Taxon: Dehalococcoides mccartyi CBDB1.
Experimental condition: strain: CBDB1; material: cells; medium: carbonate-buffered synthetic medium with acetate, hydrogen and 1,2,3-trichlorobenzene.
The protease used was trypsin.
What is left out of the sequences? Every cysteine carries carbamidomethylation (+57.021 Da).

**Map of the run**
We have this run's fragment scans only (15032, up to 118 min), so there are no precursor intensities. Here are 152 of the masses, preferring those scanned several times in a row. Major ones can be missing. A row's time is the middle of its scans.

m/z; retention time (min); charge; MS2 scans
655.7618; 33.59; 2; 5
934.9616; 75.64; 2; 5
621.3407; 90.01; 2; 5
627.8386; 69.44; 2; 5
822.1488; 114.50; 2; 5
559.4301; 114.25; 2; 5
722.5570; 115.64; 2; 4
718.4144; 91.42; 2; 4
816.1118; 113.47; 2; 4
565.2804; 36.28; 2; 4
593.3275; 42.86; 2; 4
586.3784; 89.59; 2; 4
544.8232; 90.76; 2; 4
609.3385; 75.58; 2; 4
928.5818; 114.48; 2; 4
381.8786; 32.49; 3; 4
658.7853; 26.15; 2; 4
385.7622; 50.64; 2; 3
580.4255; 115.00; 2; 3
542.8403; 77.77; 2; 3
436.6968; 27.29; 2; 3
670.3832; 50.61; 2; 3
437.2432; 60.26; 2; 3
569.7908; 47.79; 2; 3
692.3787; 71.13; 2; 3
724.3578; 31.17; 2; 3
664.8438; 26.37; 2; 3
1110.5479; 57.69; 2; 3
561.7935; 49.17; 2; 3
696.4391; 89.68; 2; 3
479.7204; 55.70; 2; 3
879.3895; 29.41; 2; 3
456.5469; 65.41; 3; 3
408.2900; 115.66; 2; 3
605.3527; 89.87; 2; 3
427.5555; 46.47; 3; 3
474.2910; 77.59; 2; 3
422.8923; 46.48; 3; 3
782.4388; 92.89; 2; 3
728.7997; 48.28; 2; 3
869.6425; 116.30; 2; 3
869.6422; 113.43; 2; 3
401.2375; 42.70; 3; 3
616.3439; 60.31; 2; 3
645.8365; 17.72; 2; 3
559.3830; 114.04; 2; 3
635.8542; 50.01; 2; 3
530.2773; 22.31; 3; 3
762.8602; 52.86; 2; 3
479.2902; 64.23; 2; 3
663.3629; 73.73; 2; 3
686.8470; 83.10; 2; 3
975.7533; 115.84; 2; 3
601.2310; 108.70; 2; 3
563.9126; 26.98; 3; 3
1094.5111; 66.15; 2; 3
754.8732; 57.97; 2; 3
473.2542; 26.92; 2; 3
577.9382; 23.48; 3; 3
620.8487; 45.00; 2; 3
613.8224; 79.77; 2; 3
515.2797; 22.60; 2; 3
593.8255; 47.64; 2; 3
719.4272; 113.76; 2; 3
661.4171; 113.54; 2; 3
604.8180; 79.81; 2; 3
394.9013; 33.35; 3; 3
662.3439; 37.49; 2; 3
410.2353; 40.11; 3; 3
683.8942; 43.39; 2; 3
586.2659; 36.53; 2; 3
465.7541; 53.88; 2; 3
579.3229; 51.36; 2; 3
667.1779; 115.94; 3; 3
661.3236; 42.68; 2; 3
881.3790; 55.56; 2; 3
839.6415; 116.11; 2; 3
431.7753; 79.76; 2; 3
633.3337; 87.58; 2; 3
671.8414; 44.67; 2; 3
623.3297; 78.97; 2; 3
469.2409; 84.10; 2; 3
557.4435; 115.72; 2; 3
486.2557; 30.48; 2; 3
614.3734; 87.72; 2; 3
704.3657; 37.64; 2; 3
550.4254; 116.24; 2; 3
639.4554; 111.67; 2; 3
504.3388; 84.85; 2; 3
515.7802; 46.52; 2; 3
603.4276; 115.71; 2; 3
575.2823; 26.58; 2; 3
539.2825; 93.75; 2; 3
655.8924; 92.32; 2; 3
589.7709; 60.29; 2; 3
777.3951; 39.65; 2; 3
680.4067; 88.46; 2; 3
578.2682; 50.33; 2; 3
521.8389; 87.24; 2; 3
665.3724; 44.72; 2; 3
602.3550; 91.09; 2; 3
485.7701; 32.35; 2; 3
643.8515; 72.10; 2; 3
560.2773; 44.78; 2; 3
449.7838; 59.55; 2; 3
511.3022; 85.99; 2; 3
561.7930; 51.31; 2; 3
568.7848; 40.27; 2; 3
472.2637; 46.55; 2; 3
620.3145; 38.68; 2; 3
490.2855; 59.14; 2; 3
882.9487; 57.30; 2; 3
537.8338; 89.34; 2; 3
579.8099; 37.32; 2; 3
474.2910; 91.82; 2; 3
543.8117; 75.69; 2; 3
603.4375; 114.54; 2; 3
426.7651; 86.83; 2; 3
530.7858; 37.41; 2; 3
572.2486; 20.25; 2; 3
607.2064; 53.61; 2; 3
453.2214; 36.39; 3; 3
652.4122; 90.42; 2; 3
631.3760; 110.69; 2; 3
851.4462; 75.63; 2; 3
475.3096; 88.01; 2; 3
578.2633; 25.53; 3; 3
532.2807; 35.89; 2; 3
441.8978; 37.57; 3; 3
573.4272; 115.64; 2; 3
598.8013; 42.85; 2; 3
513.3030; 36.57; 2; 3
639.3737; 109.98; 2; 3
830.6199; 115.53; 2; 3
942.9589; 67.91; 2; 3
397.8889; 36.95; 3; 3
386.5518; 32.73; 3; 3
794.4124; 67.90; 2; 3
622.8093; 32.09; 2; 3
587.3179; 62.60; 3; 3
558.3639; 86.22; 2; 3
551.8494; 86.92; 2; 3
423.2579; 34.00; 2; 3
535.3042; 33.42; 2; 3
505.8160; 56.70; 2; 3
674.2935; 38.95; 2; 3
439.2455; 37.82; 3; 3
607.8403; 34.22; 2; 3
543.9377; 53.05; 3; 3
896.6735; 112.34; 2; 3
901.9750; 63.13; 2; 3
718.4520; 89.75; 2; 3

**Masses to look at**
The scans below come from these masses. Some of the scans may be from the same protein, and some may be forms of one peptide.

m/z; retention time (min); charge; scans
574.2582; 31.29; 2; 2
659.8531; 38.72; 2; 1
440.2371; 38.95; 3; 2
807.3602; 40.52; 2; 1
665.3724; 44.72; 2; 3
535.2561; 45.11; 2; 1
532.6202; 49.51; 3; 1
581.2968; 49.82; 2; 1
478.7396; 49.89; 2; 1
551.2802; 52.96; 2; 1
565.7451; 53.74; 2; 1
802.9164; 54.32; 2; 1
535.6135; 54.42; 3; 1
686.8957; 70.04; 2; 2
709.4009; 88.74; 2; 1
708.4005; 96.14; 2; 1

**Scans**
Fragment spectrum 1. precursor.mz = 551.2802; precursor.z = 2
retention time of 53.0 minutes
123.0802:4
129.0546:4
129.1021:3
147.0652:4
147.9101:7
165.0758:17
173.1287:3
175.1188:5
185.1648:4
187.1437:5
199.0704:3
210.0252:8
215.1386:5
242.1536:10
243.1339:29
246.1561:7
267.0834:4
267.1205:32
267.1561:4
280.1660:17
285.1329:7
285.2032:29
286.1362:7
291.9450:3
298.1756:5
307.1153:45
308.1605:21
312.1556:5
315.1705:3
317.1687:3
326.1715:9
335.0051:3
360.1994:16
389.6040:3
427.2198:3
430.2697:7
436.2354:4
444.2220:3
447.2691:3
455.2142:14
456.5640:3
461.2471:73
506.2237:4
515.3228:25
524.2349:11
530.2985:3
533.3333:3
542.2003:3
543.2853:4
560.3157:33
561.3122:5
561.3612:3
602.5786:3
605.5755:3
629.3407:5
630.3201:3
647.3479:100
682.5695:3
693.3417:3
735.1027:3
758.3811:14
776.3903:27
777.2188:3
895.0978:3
Top hit: [Gln->pyro-Glu]-QTLESVTNAR
Confidence: firm, 99%
Peaks accounted for:
175.1188	y(1)
246.1561	y(2)
360.1994	y(3)
461.2471	y(4)
560.3157	y(5)
647.3479	y(6)
776.3903	y(7)
326.1715	b(3)
455.2142	b(4)
444.2220	y(4)-NH3
543.2853	y(5)-NH3
629.3407	y(6)-H2O
630.3201	y(6)-NH3
315.1705	y(6)-H2O(2+)
758.3811	y(7)-H2O
436.2354	y(8)-H2O(2+)
308.1605	b(3)-H2O
524.2349	b(5)-H2O
298.1756	a(3)
427.2198	a(4)
187.1437	TL-CO internal
215.1386	TL internal
243.1339	LE internal

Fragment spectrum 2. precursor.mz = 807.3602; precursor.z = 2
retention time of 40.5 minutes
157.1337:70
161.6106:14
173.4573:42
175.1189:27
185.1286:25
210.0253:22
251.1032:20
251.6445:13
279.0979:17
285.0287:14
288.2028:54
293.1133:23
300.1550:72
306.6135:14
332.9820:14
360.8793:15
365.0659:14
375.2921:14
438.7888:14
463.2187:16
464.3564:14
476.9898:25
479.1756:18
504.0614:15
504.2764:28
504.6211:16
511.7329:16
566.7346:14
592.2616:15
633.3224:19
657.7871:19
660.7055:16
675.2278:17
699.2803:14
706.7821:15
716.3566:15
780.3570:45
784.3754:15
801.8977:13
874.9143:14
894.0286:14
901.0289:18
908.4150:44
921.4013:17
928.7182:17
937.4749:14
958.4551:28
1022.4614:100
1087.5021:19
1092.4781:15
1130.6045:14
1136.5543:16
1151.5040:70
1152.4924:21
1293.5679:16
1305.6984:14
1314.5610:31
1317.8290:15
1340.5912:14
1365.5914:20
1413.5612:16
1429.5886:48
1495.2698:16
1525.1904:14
Top hit: AIDYENQM[Oxidation]ESEIR
Confidence: firm, 99%
Peaks accounted for:
175.1189	y(1)
288.2028	y(2)
504.2764	y(4)
633.3224	y(5)
780.3570	y(6)
908.4150	y(7)
1022.4614	y(8)
511.7329	y(8)(2+)
1151.5040	y(9)
1314.5610	y(10)
657.7871	y(10)(2+)
1429.5886	y(11)
185.1286	b(2)
300.1550	b(3)
463.2187	b(4)
592.2616	b(5)
716.3566	y(6)-CH4SO
958.4551	y(8)-CH4SO
1087.5021	y(9)-CH4SO
1365.5914	y(11)-CH4SO
706.7821	y(11)-NH3(2+)
157.1337	a(2)
251.1032	DY-CO internal
279.0979	DY internal
293.1133	YE internal

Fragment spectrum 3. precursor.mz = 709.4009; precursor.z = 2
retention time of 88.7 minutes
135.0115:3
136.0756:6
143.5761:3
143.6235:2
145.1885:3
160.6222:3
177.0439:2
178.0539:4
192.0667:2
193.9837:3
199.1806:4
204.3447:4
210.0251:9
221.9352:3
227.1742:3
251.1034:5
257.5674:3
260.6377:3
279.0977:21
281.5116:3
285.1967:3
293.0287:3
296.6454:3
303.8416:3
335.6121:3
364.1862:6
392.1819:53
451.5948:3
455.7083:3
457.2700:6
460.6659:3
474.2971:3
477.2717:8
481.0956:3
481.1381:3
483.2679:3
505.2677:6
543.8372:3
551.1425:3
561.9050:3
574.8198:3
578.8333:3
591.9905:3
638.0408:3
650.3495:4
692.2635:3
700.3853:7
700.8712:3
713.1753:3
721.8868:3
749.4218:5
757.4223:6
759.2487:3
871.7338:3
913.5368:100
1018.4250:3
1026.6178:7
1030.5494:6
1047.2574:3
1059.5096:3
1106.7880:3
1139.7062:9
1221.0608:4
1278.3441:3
Top hit: YDLIPNLIETVK
Confidence: good, 90%
Peaks accounted for:
913.5368	y(8)
457.2700	y(8)(2+)
1026.6178	y(9)
1139.7062	y(10)
279.0977	b(2)
392.1819	b(3)
505.2677	b(4)
251.1034	a(2)
364.1862	a(3)
477.2717	a(4)
199.1806	LI-CO internal
227.1742	LI internal
136.0756	Y immonium

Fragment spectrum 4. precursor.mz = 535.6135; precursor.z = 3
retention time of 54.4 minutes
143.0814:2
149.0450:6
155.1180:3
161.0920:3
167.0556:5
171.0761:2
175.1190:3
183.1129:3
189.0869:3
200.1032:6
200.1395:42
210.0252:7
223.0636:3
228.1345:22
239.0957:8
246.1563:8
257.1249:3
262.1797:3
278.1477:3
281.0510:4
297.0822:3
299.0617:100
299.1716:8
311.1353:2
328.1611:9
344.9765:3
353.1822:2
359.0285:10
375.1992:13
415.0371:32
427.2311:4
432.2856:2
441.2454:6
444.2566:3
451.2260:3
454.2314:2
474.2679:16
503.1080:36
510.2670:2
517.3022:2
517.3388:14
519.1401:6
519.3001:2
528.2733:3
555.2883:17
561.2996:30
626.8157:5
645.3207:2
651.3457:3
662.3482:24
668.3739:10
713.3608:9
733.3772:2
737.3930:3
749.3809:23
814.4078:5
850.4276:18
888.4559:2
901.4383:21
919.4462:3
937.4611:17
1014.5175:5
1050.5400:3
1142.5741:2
Top hit: NLAQQLSTSTSVEAR
Confidence: firm, 99%
Peaks accounted for:
175.1190	y(1)
246.1563	y(2)
375.1992	y(3)
474.2679	y(4)
561.2996	y(5)
662.3482	y(6)
749.3809	y(7)
850.4276	y(8)
937.4611	y(9)
1050.5400	y(10)
228.1345	b(2)
299.1716	b(3)
427.2311	b(4)
555.2883	b(5)
668.3739	b(6)
645.3207	y(6)-NH3
919.4462	y(9)-H2O
651.3457	b(6)-NH3
737.3930	b(7)-H2O
200.1395	a(2)
161.0920	ST-CO internal
171.0761	ST-H2O internal
189.0869	ST internal
200.1032	AQ internal
257.1249	QQ internal
328.1611	AQQ internal
441.2454	LAQQ internal

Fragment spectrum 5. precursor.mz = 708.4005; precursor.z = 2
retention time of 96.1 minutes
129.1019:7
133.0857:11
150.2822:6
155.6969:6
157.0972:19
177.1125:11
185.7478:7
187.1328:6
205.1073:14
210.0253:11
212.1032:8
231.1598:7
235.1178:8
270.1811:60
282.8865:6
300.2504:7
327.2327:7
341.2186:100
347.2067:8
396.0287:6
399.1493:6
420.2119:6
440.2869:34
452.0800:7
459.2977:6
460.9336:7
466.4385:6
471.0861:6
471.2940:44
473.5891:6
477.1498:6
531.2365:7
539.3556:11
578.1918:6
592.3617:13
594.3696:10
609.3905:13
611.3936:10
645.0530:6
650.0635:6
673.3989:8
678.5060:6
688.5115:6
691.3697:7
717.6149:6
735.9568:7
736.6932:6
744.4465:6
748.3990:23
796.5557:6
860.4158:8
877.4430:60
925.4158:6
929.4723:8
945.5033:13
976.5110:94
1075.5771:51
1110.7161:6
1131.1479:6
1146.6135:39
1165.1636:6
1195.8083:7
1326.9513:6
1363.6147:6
Top hit: [Carbamyl]-LLAVVENYPNLK
Confidence: good, 85%
Peaks accounted for:
471.2940	y(4)
748.3990	y(6)
877.4430	y(7)
976.5110	y(8)
1075.5771	y(9)
1146.6135	y(10)
157.0972	b(1)
270.1811	b(2)
341.2186	b(3)
440.2869	b(4)
539.3556	b(5)
945.5033	b(8)
860.4158	y(7)-NH3
129.1019	a(1)
212.1032	PN internal

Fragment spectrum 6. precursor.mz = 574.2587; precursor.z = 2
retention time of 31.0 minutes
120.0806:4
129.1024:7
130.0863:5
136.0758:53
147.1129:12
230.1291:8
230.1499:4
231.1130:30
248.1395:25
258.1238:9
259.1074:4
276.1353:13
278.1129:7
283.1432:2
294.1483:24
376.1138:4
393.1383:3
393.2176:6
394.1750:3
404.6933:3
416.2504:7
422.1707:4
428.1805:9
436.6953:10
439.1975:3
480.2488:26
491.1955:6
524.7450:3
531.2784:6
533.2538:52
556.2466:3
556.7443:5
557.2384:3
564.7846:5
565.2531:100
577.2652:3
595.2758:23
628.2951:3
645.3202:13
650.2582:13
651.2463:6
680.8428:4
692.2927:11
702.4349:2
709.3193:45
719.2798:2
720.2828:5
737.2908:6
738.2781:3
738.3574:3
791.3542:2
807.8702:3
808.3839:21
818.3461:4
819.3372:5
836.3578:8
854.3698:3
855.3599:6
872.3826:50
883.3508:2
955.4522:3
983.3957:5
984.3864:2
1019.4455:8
Top hit: QFYNDSVM[Oxidation]K
Confidence: firm, 99%
Peaks accounted for:
147.1129	y(1)
294.1483	y(2)
393.2176	y(3)
480.2488	y(4)
595.2758	y(5)
709.3193	y(6)
872.3826	y(7)
436.6953	y(7)(2+)
1019.4455	y(8)
276.1353	b(2)
439.1975	b(3)
854.3698	b(7)
129.1024	y(1)-H2O
130.0863	y(1)-NH3
230.1499	y(2)-CH4SO
416.2504	y(4)-CH4SO
531.2784	y(5)-CH4SO
577.2652	y(5)-H2O
645.3202	y(6)-CH4SO
692.2927	y(6)-NH3
808.3839	y(7)-CH4SO
855.3599	y(7)-NH3
404.6933	y(7)-CH4SO(2+)
428.1805	y(7)-NH3(2+)
955.4522	y(8)-CH4SO
258.1238	b(2)-H2O
259.1074	b(2)-NH3
422.1707	b(3)-NH3
650.2582	b(5)-H2O
651.2463	b(5)-NH3
737.2908	b(6)-H2O
738.2781	b(6)-NH3
836.3578	b(7)-H2O
983.3957	b(8)-H2O
984.3864	b(8)-NH3
248.1395	a(2)
565.2531	prec-H2O(2+)
278.1129	YN internal
393.1383	YND internal
120.0806	F immonium
136.0758	Y immonium

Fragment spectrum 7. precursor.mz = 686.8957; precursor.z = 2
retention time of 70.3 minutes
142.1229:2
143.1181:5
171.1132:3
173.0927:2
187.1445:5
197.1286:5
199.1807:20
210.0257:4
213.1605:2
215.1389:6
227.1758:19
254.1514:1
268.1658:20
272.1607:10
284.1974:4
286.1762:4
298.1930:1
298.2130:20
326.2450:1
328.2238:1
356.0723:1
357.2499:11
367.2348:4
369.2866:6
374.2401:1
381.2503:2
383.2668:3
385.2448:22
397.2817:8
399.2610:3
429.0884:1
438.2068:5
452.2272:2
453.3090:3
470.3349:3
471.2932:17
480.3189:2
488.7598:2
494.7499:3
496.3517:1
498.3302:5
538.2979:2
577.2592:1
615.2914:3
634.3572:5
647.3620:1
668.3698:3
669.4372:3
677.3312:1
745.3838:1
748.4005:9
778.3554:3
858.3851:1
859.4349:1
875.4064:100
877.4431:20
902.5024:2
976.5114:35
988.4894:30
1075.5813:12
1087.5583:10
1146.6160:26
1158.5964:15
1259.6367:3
Compared with scan 5, the neutral mass is about 43.01 Da lighter. Shared peaks include scan 5's y(4), y(6), y(7), y(8), y(9) and y(10). Shifted by that mass: that scan's b(2) to 227.1758, b(3) to 298.2130, b(4) to 397.2817, b(5) to 496.3517, b(8) to 902.5024.
Top hit: LLAVVENYPNLK
Confidence: firm, 99%
Peaks accounted for:
374.2401	y(3)
471.2932	y(4)
634.3572	y(5)
748.4005	y(6)
877.4431	y(7)
976.5114	y(8)
488.7598	y(8)(2+)
1075.5813	y(9)
538.2979	y(9)(2+)
1146.6160	y(10)
227.1758	b(2)
298.2130	b(3)
397.2817	b(4)
496.3517	b(5)
902.5024	b(8)
859.4349	y(7)-H2O
199.1807	a(2)
369.2866	a(4)
284.1974	LAV internal
383.2668	LAVV internal
Further peaks fit a co-eluting peptide: ITAVLPYYGYGR (2+), giving b(2) 215.1389, b(3) 286.1762, b(4) 385.2448, y(4) 452.2272, b(5) 498.3302, y(5) 615.2914, y(6) 778.3554, y(7) 875.4064, y(8) 988.4894, y(9) 1087.5583, y(10) 1158.5964, y(11) 1259.6367

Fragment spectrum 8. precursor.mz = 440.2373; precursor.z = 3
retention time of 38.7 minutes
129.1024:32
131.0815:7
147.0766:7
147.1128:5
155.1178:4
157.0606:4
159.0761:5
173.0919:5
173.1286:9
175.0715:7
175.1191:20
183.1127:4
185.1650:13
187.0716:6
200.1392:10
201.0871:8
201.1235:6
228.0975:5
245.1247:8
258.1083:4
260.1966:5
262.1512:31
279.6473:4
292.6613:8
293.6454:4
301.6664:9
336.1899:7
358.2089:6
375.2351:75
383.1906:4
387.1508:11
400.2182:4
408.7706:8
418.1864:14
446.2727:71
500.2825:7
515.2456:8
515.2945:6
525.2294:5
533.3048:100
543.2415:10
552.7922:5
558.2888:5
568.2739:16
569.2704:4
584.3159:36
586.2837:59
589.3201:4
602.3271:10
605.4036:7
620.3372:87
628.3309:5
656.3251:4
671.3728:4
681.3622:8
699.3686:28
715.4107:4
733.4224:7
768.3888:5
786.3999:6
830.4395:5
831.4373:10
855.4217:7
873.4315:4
Top hit: AKAEGELSSALSR
Confidence: firm, 98%
Peaks accounted for:
175.1191	y(1)
262.1512	y(2)
375.2351	y(3)
446.2727	y(4)
533.3048	y(5)
620.3372	y(6)
733.4224	y(7)
200.1392	b(2)
400.2182	b(4)
586.2837	b(6)
293.6454	b(6)(2+)
699.3686	b(7)
786.3999	b(8)
873.4315	b(9)
245.1247	y(2)-NH3
358.2089	y(3)-NH3
515.2945	y(5)-H2O
602.3271	y(6)-H2O
301.6664	y(6)-H2O(2+)
715.4107	y(7)-H2O
183.1127	b(2)-NH3
383.1906	b(4)-NH3
568.2739	b(6)-H2O
681.3622	b(7)-H2O
768.3888	b(8)-H2O
855.4217	b(9)-H2O
558.2888	a(6)
671.3728	a(7)
131.0815	SA-CO internal
147.0766	SS-CO internal
157.0606	SS-H2O internal
159.0761	SA internal
173.0919	AE-CO internal
173.1286	LS-CO internal
175.0715	SS internal
187.0716	EG internal
201.0871	AE internal
201.1235	LS internal
258.1083	AEG internal
387.1508	AEGE internal

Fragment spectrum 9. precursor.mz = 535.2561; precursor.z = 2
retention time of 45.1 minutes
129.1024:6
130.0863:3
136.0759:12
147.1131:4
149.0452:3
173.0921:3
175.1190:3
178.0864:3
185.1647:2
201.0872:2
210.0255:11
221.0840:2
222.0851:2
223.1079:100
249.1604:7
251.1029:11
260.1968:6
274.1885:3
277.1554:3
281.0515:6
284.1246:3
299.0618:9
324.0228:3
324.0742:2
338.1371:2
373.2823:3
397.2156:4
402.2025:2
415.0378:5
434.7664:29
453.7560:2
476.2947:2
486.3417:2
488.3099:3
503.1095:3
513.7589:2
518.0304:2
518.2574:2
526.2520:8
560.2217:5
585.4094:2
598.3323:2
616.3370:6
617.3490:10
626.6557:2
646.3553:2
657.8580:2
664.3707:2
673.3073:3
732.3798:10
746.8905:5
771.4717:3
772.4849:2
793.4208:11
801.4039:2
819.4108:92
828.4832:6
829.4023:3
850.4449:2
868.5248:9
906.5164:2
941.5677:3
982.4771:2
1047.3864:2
Top hit: SYSDEDLLK
Confidence: firm, 99%
Peaks accounted for:
147.1131	y(1)
260.1968	y(2)
373.2823	y(3)
488.3099	y(4)
617.3490	y(5)
732.3798	y(6)
819.4108	y(7)
982.4771	y(8)
251.1029	b(2)
338.1371	b(3)
129.1024	y(1)-H2O
130.0863	y(1)-NH3
801.4039	y(7)-H2O
223.1079	a(2)
526.2520	prec-H2O(2+)
136.0759	Y immonium

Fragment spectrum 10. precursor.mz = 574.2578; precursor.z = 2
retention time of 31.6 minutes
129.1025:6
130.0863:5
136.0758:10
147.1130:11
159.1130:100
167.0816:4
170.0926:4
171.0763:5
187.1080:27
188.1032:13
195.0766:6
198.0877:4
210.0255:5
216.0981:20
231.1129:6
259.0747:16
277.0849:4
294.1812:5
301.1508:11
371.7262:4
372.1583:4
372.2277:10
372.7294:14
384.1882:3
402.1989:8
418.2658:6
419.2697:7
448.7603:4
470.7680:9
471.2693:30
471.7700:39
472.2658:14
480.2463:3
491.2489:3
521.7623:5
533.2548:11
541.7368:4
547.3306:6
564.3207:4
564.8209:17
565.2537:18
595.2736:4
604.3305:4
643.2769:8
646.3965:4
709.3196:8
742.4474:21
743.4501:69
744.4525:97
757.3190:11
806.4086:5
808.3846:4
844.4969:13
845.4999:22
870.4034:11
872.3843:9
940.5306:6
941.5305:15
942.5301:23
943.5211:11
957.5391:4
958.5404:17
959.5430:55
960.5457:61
Same precursor as scan 6. Shared peaks include scan 6's y(1), y(4), y(5), y(6) and y(7).
Top hit: QFYNDSVM[Oxidation]K
Confidence: good, 90%
Peaks accounted for:
147.1130	y(1)
480.2463	y(4)
595.2736	y(5)
709.3196	y(6)
872.3843	y(7)
129.1025	y(1)-H2O
130.0863	y(1)-NH3
808.3846	y(7)-CH4SO
565.2537	prec-H2O(2+)
136.0758	Y immonium

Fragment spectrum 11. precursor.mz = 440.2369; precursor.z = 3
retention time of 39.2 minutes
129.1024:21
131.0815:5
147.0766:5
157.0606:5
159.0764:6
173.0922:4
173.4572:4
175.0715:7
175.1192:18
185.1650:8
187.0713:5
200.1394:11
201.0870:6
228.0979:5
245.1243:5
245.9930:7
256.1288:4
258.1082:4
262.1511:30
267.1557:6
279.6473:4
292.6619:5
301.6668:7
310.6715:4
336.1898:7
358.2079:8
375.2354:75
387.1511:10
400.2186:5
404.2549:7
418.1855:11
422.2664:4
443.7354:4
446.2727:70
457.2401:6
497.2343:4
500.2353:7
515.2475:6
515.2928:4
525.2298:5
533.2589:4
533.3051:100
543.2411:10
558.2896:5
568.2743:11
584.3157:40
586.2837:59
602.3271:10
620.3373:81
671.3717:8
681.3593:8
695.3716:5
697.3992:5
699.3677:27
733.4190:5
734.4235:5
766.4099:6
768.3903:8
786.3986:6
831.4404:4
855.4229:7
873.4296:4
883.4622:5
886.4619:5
The same precursor as scan 8. Shared peaks include that scan's b(9), y(1), y(2), y(3), y(4), y(5), y(6) and y(7).
Top hit: AKAEGELSSALSR
Confidence: firm, 98%
Peaks accounted for:
175.1192	y(1)
262.1511	y(2)
375.2354	y(3)
446.2727	y(4)
533.3051	y(5)
267.1557	y(5)(2+)
620.3373	y(6)
310.6715	y(6)(2+)
733.4190	y(7)
200.1394	b(2)
400.2186	b(4)
457.2401	b(5)
586.2837	b(6)
699.3677	b(7)
786.3986	b(8)
873.4296	b(9)
245.1243	y(2)-NH3
358.2079	y(3)-NH3
515.2928	y(5)-H2O
602.3271	y(6)-H2O
301.6668	y(6)-H2O(2+)
568.2743	b(6)-H2O
681.3593	b(7)-H2O
768.3903	b(8)-H2O
855.4229	b(9)-H2O
558.2896	a(6)
671.3717	a(7)
131.0815	SA-CO internal
147.0766	SS-CO internal
157.0606	SS-H2O internal
159.0764	SA internal
173.0922	AE-CO internal
175.0715	SS internal
187.0713	EG internal
201.0870	AE internal
258.1082	AEG internal
387.1511	AEGE internal

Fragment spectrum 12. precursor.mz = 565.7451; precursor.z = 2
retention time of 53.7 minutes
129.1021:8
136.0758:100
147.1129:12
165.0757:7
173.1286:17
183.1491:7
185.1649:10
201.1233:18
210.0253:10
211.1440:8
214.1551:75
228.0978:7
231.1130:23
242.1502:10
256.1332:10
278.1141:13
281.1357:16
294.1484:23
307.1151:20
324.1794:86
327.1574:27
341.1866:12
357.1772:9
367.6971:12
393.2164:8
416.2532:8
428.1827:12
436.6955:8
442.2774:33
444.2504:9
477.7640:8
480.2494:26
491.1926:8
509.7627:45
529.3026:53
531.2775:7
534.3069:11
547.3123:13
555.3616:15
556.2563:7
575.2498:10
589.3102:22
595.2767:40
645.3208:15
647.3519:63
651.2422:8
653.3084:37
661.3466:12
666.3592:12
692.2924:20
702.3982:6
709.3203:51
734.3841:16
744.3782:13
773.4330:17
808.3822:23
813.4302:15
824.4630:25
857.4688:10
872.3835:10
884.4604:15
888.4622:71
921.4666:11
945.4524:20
Relative to scan 10, this peptide measures about 17.03 Da lighter. Recurring here: scan 10's y(1), y(4), y(5), y(6) and y(7).
Top hit: [Gln->pyro-Glu]-QFYNDSVM[Oxidation]K
Confidence: firm, 99%
Peaks accounted for:
147.1129	y(1)
294.1484	y(2)
393.2164	y(3)
480.2494	y(4)
595.2767	y(5)
709.3203	y(6)
872.3835	y(7)
436.6955	y(7)(2+)
651.2422	b(5)
129.1021	y(1)-H2O
416.2532	y(4)-CH4SO
531.2775	y(5)-CH4SO
645.3208	y(6)-CH4SO
692.2924	y(6)-NH3
808.3822	y(7)-CH4SO
428.1827	y(7)-NH3(2+)
231.1130	a(2)
136.0758	Y immonium

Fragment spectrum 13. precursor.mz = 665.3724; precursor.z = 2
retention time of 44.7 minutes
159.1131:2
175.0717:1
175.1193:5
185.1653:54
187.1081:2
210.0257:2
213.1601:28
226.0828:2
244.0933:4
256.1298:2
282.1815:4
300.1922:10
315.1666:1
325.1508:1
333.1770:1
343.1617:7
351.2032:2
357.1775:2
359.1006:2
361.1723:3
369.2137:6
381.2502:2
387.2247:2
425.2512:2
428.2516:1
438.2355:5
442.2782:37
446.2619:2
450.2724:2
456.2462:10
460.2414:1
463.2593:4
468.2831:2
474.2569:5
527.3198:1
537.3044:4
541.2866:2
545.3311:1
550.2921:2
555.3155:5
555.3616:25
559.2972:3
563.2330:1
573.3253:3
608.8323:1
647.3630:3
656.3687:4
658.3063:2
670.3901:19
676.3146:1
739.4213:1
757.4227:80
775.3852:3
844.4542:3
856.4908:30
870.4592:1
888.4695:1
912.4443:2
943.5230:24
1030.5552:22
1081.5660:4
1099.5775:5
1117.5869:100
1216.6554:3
Top hit: no reliable match

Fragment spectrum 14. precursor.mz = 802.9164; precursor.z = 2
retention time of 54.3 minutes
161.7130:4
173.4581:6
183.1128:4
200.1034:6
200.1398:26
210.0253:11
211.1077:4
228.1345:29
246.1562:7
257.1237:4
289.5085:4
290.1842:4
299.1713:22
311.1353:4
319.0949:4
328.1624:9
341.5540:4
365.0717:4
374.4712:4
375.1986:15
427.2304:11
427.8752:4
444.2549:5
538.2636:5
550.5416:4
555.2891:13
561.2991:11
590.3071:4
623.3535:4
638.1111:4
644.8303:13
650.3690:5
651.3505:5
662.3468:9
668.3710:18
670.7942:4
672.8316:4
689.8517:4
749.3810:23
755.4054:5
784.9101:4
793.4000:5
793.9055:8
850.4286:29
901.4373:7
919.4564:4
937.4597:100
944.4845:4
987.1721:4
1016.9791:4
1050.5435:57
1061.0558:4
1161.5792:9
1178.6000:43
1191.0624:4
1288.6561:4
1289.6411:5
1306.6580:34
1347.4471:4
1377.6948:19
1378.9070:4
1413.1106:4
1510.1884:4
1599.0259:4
Same neutral mass as scan 4, in a different charge state and at about the same time. Recurring here: that scan's y(2), y(3), y(5), y(6), y(7), y(8), y(9) and y(10).
Top hit: NLAQQLSTSTSVEAR
Confidence: firm, 99%
Peaks accounted for:
246.1562	y(2)
375.1986	y(3)
561.2991	y(5)
662.3468	y(6)
749.3810	y(7)
850.4286	y(8)
937.4597	y(9)
1050.5435	y(10)
1178.6000	y(11)
1306.6580	y(12)
1377.6948	y(13)
228.1345	b(2)
299.1713	b(3)
427.2304	b(4)
555.2891	b(5)
668.3710	b(6)
755.4054	b(7)
919.4564	y(9)-H2O
1161.5792	y(11)-NH3
1288.6561	y(12)-H2O
1289.6411	y(12)-NH3
644.8303	y(12)-H2O(2+)
211.1077	b(2)-NH3
538.2636	b(5)-NH3
650.3690	b(6)-H2O
651.3505	b(6)-NH3
200.1398	a(2)
793.9055	prec-H2O(2+)
200.1034	AQ internal
257.1237	QQ internal
328.1624	AQQ internal

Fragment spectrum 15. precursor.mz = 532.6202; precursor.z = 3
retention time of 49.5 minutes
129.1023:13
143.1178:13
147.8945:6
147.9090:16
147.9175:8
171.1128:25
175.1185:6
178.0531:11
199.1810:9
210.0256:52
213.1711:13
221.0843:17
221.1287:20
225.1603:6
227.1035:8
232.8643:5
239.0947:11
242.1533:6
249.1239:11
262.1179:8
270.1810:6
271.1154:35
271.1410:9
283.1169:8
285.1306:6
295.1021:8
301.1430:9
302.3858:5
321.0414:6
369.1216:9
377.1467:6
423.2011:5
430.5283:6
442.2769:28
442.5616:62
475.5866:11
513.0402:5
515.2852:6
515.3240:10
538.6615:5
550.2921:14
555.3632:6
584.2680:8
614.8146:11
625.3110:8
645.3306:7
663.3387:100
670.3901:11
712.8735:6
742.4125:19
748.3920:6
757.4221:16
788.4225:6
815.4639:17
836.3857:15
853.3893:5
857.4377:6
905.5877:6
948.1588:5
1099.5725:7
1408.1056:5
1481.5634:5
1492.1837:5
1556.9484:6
Top hit: VAVPEGGKDPDELIR at M+1
Confidence: tentative, 50%
Next best: VAVPEGGKDPDEIIR at M+1, tentative, 50%
I/L variants: identical fragment masses.
Peaks accounted for (first sequence):
175.1185	y(1)
742.4125	y(6)
857.4377	y(7)
1099.5725	y(10)
550.2921	y(10)(2+)
614.8146	y(11)(2+)
663.3387	y(12)(2+)
442.5616	y(12)(3+)
712.8735	y(13)(2+)
475.5866	y(13)(3+)
748.3920	y(14)(2+)
171.1128	b(2)
270.1810	b(3)
143.1178	a(2)
584.2680	PEGGKD internal

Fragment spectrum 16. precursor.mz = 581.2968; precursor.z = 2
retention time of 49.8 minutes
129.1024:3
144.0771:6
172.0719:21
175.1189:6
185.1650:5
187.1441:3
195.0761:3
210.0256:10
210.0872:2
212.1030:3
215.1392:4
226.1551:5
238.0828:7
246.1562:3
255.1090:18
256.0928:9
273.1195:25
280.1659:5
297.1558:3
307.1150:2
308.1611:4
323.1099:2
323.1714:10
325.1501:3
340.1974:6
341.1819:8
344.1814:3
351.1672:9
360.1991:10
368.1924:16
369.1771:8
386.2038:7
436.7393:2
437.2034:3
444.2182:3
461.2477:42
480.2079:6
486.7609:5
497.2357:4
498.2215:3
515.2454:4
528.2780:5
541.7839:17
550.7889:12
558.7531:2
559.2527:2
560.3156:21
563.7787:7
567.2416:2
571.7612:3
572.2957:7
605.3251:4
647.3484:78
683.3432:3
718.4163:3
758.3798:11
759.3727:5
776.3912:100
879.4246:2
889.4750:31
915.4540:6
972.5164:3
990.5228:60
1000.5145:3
Compared with scan 1, the neutral mass is about 60.03 Da heavier. Recurring here: that scan's y(1), y(2), y(3), y(4), y(5), y(6) and y(7). Shifted by that mass: scan 1's b(3) to 386.2038, b(4) to 515.2454.
Top hit: [Carbamyl]-QTLESVTNAR
Confidence: fair, 80%
Peaks accounted for:
175.1189	y(1)
246.1562	y(2)
360.1991	y(3)
461.2477	y(4)
560.3156	y(5)
647.3484	y(6)
776.3912	y(7)
889.4750	y(8)
990.5228	y(9)
172.0719	b(1)
273.1195	b(2)
386.2038	b(3)
515.2454	b(4)
444.2182	y(4)-NH3
758.3798	y(7)-H2O
972.5164	y(9)-H2O
486.7609	y(9)-H2O(2+)
255.1090	b(2)-H2O
256.0928	b(2)-NH3
368.1924	b(3)-H2O
369.1771	b(3)-NH3
497.2357	b(4)-H2O
498.2215	b(4)-NH3
683.3432	b(6)-H2O
144.0771	a(1)
572.2957	prec-H2O(2+)
187.1441	TL-CO internal
215.1392	TL internal
344.1814	TLE internal

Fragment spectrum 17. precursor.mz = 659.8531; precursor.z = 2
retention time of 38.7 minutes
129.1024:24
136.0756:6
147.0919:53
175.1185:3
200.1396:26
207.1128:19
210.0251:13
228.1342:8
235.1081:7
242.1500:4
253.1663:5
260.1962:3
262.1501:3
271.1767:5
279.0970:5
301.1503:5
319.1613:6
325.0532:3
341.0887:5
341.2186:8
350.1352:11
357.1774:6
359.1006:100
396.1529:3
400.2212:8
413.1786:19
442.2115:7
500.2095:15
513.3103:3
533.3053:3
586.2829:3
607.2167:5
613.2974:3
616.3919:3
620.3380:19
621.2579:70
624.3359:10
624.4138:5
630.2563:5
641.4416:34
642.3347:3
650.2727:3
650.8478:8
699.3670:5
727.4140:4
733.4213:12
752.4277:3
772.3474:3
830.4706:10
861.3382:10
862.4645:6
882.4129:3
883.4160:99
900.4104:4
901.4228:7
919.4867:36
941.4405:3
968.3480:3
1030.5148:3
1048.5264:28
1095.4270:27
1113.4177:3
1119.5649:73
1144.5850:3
Same neutral mass as scan 8, at another charge and at about the same time. Recurring here: scan 8's b(4), b(6), b(7), y(1), y(2), y(5), y(6) and y(7).
Top hit: AKAEGELSSALSR
Confidence: firm, 99%
Peaks accounted for:
175.1185	y(1)
262.1501	y(2)
533.3053	y(5)
620.3380	y(6)
733.4213	y(7)
862.4645	y(8)
919.4867	y(9)
1048.5264	y(10)
1119.5649	y(11)
624.3359	y(12)(2+)
200.1396	b(2)
271.1767	b(3)
400.2212	b(4)
586.2829	b(6)
699.3670	b(7)
1144.5850	b(12)
1030.5148	y(10)-H2O
253.1663	b(3)-H2O
650.8478	prec-H2O(2+)

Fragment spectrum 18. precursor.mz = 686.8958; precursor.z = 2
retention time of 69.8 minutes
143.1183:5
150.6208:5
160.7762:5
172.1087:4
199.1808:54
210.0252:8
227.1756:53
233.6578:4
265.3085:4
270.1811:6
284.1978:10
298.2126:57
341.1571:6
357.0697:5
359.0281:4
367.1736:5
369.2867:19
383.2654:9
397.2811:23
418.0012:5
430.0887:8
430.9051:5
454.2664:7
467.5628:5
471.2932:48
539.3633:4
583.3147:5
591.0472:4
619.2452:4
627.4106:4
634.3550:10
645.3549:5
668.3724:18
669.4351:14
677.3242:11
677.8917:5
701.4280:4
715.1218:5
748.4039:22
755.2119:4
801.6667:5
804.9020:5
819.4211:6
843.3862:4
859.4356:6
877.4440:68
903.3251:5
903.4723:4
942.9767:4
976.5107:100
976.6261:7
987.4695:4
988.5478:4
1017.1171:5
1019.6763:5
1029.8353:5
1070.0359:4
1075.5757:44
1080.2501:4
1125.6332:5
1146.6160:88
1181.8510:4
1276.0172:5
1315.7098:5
Same precursor as scan 7. The peaks in common include that scan's b(4), y(4), y(5), y(6), y(7), y(8), y(9) and y(10).
Top hit: LLAVVENYPNLK
Confidence: firm, 99%
Peaks accounted for:
471.2932	y(4)
634.3550	y(5)
748.4039	y(6)
877.4440	y(7)
976.5107	y(8)
1075.5757	y(9)
1146.6160	y(10)
227.1756	b(2)
298.2126	b(3)
397.2811	b(4)
454.2664	y(4)-NH3
859.4356	y(7)-H2O
199.1808	a(2)
369.2867	a(4)
677.8917	prec-H2O(2+)
270.1811	AVV internal
284.1978	LAV internal
383.2654	LAVV internal

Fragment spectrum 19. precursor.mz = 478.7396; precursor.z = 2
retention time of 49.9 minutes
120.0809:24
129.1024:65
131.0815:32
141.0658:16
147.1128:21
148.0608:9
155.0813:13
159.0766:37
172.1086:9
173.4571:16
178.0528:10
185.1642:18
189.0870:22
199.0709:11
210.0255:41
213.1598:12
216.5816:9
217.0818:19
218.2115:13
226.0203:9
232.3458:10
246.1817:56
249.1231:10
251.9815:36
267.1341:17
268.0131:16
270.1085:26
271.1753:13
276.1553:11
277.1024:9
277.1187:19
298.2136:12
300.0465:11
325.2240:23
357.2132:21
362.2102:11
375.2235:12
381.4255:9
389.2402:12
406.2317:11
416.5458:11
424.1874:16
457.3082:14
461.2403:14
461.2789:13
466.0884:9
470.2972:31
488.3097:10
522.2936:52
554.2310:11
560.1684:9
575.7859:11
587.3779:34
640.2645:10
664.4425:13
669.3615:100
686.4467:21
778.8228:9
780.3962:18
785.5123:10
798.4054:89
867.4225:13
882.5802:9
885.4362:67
Top hit: ASEFFEVK
Confidence: firm, 99%
Peaks accounted for:
147.1128	y(1)
246.1817	y(2)
375.2235	y(3)
522.2936	y(4)
669.3615	y(5)
798.4054	y(6)
885.4362	y(7)
159.0766	b(2)
129.1024	y(1)-H2O
357.2132	y(3)-H2O
780.3962	y(6)-H2O
867.4225	y(7)-H2O
141.0658	b(2)-H2O
270.1085	b(3)-H2O
131.0815	a(2)
189.0870	SE-CO internal
199.0709	SE-H2O internal
217.0818	SE internal
249.1231	EF-CO internal
277.1187	EF internal
424.1874	EFF internal
120.0809	F immonium

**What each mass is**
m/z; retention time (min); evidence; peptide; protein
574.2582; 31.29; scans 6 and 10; QFYNDSVM[Oxidation]K; LemA family protein (A0A916NW95)
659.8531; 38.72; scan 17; AKAEGELSSALSR; LemA family protein (A0A916NW95)
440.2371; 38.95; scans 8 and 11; AKAEGELSSALSR; LemA family protein (A0A916NW95)
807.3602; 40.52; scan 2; AIDYENQM[Oxidation]ESEIR; dnaG
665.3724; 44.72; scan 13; unknown; -
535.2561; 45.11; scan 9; SYSDEDLLK; dnaG
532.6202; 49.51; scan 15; VAVPEGGKDPDELIR at M+1 (I or L uncertain); dnaG
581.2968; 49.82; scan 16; [Carbamyl]-QTLESVTNAR (uncertain); LemA family protein (A0A916NW95), if the peptide is right
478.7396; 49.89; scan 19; ASEFFEVK; LemA family protein (A0A916NW95)
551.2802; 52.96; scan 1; [Gln->pyro-Glu]-QTLESVTNAR; LemA family protein (A0A916NW95)
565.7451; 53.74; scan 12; [Gln->pyro-Glu]-QFYNDSVM[Oxidation]K; LemA family protein (A0A916NW95)
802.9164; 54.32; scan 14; NLAQQLSTSTSVEAR; LemA family protein (A0A916NW95)
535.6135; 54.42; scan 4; NLAQQLSTSTSVEAR; LemA family protein (A0A916NW95)
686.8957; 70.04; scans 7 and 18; LLAVVENYPNLK; LemA family protein (A0A916NW95)
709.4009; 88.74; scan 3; YDLIPNLIETVK; LemA family protein (A0A916NW95)
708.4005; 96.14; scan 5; [Carbamyl]-LLAVVENYPNLK; LemA family protein (A0A916NW95)

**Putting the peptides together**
- Scans 1, 3, 4, 5, 6, 7, 8, 10, 11, 12, 14, 17, 18 and 19: 7 peptides of LemA family protein (cbdbA1675, A0A916NW95). These scans cover residues 48-59, 67-116, 140-148 and 169-176 of its 188 residues. Scan 16 may belong here too.
- Scans 2, 9 and 15: 3 peptides of DNA primase (dnaG, A0A916KM08). These scans cover residues 169-177 and 314-341 of its 588 residues.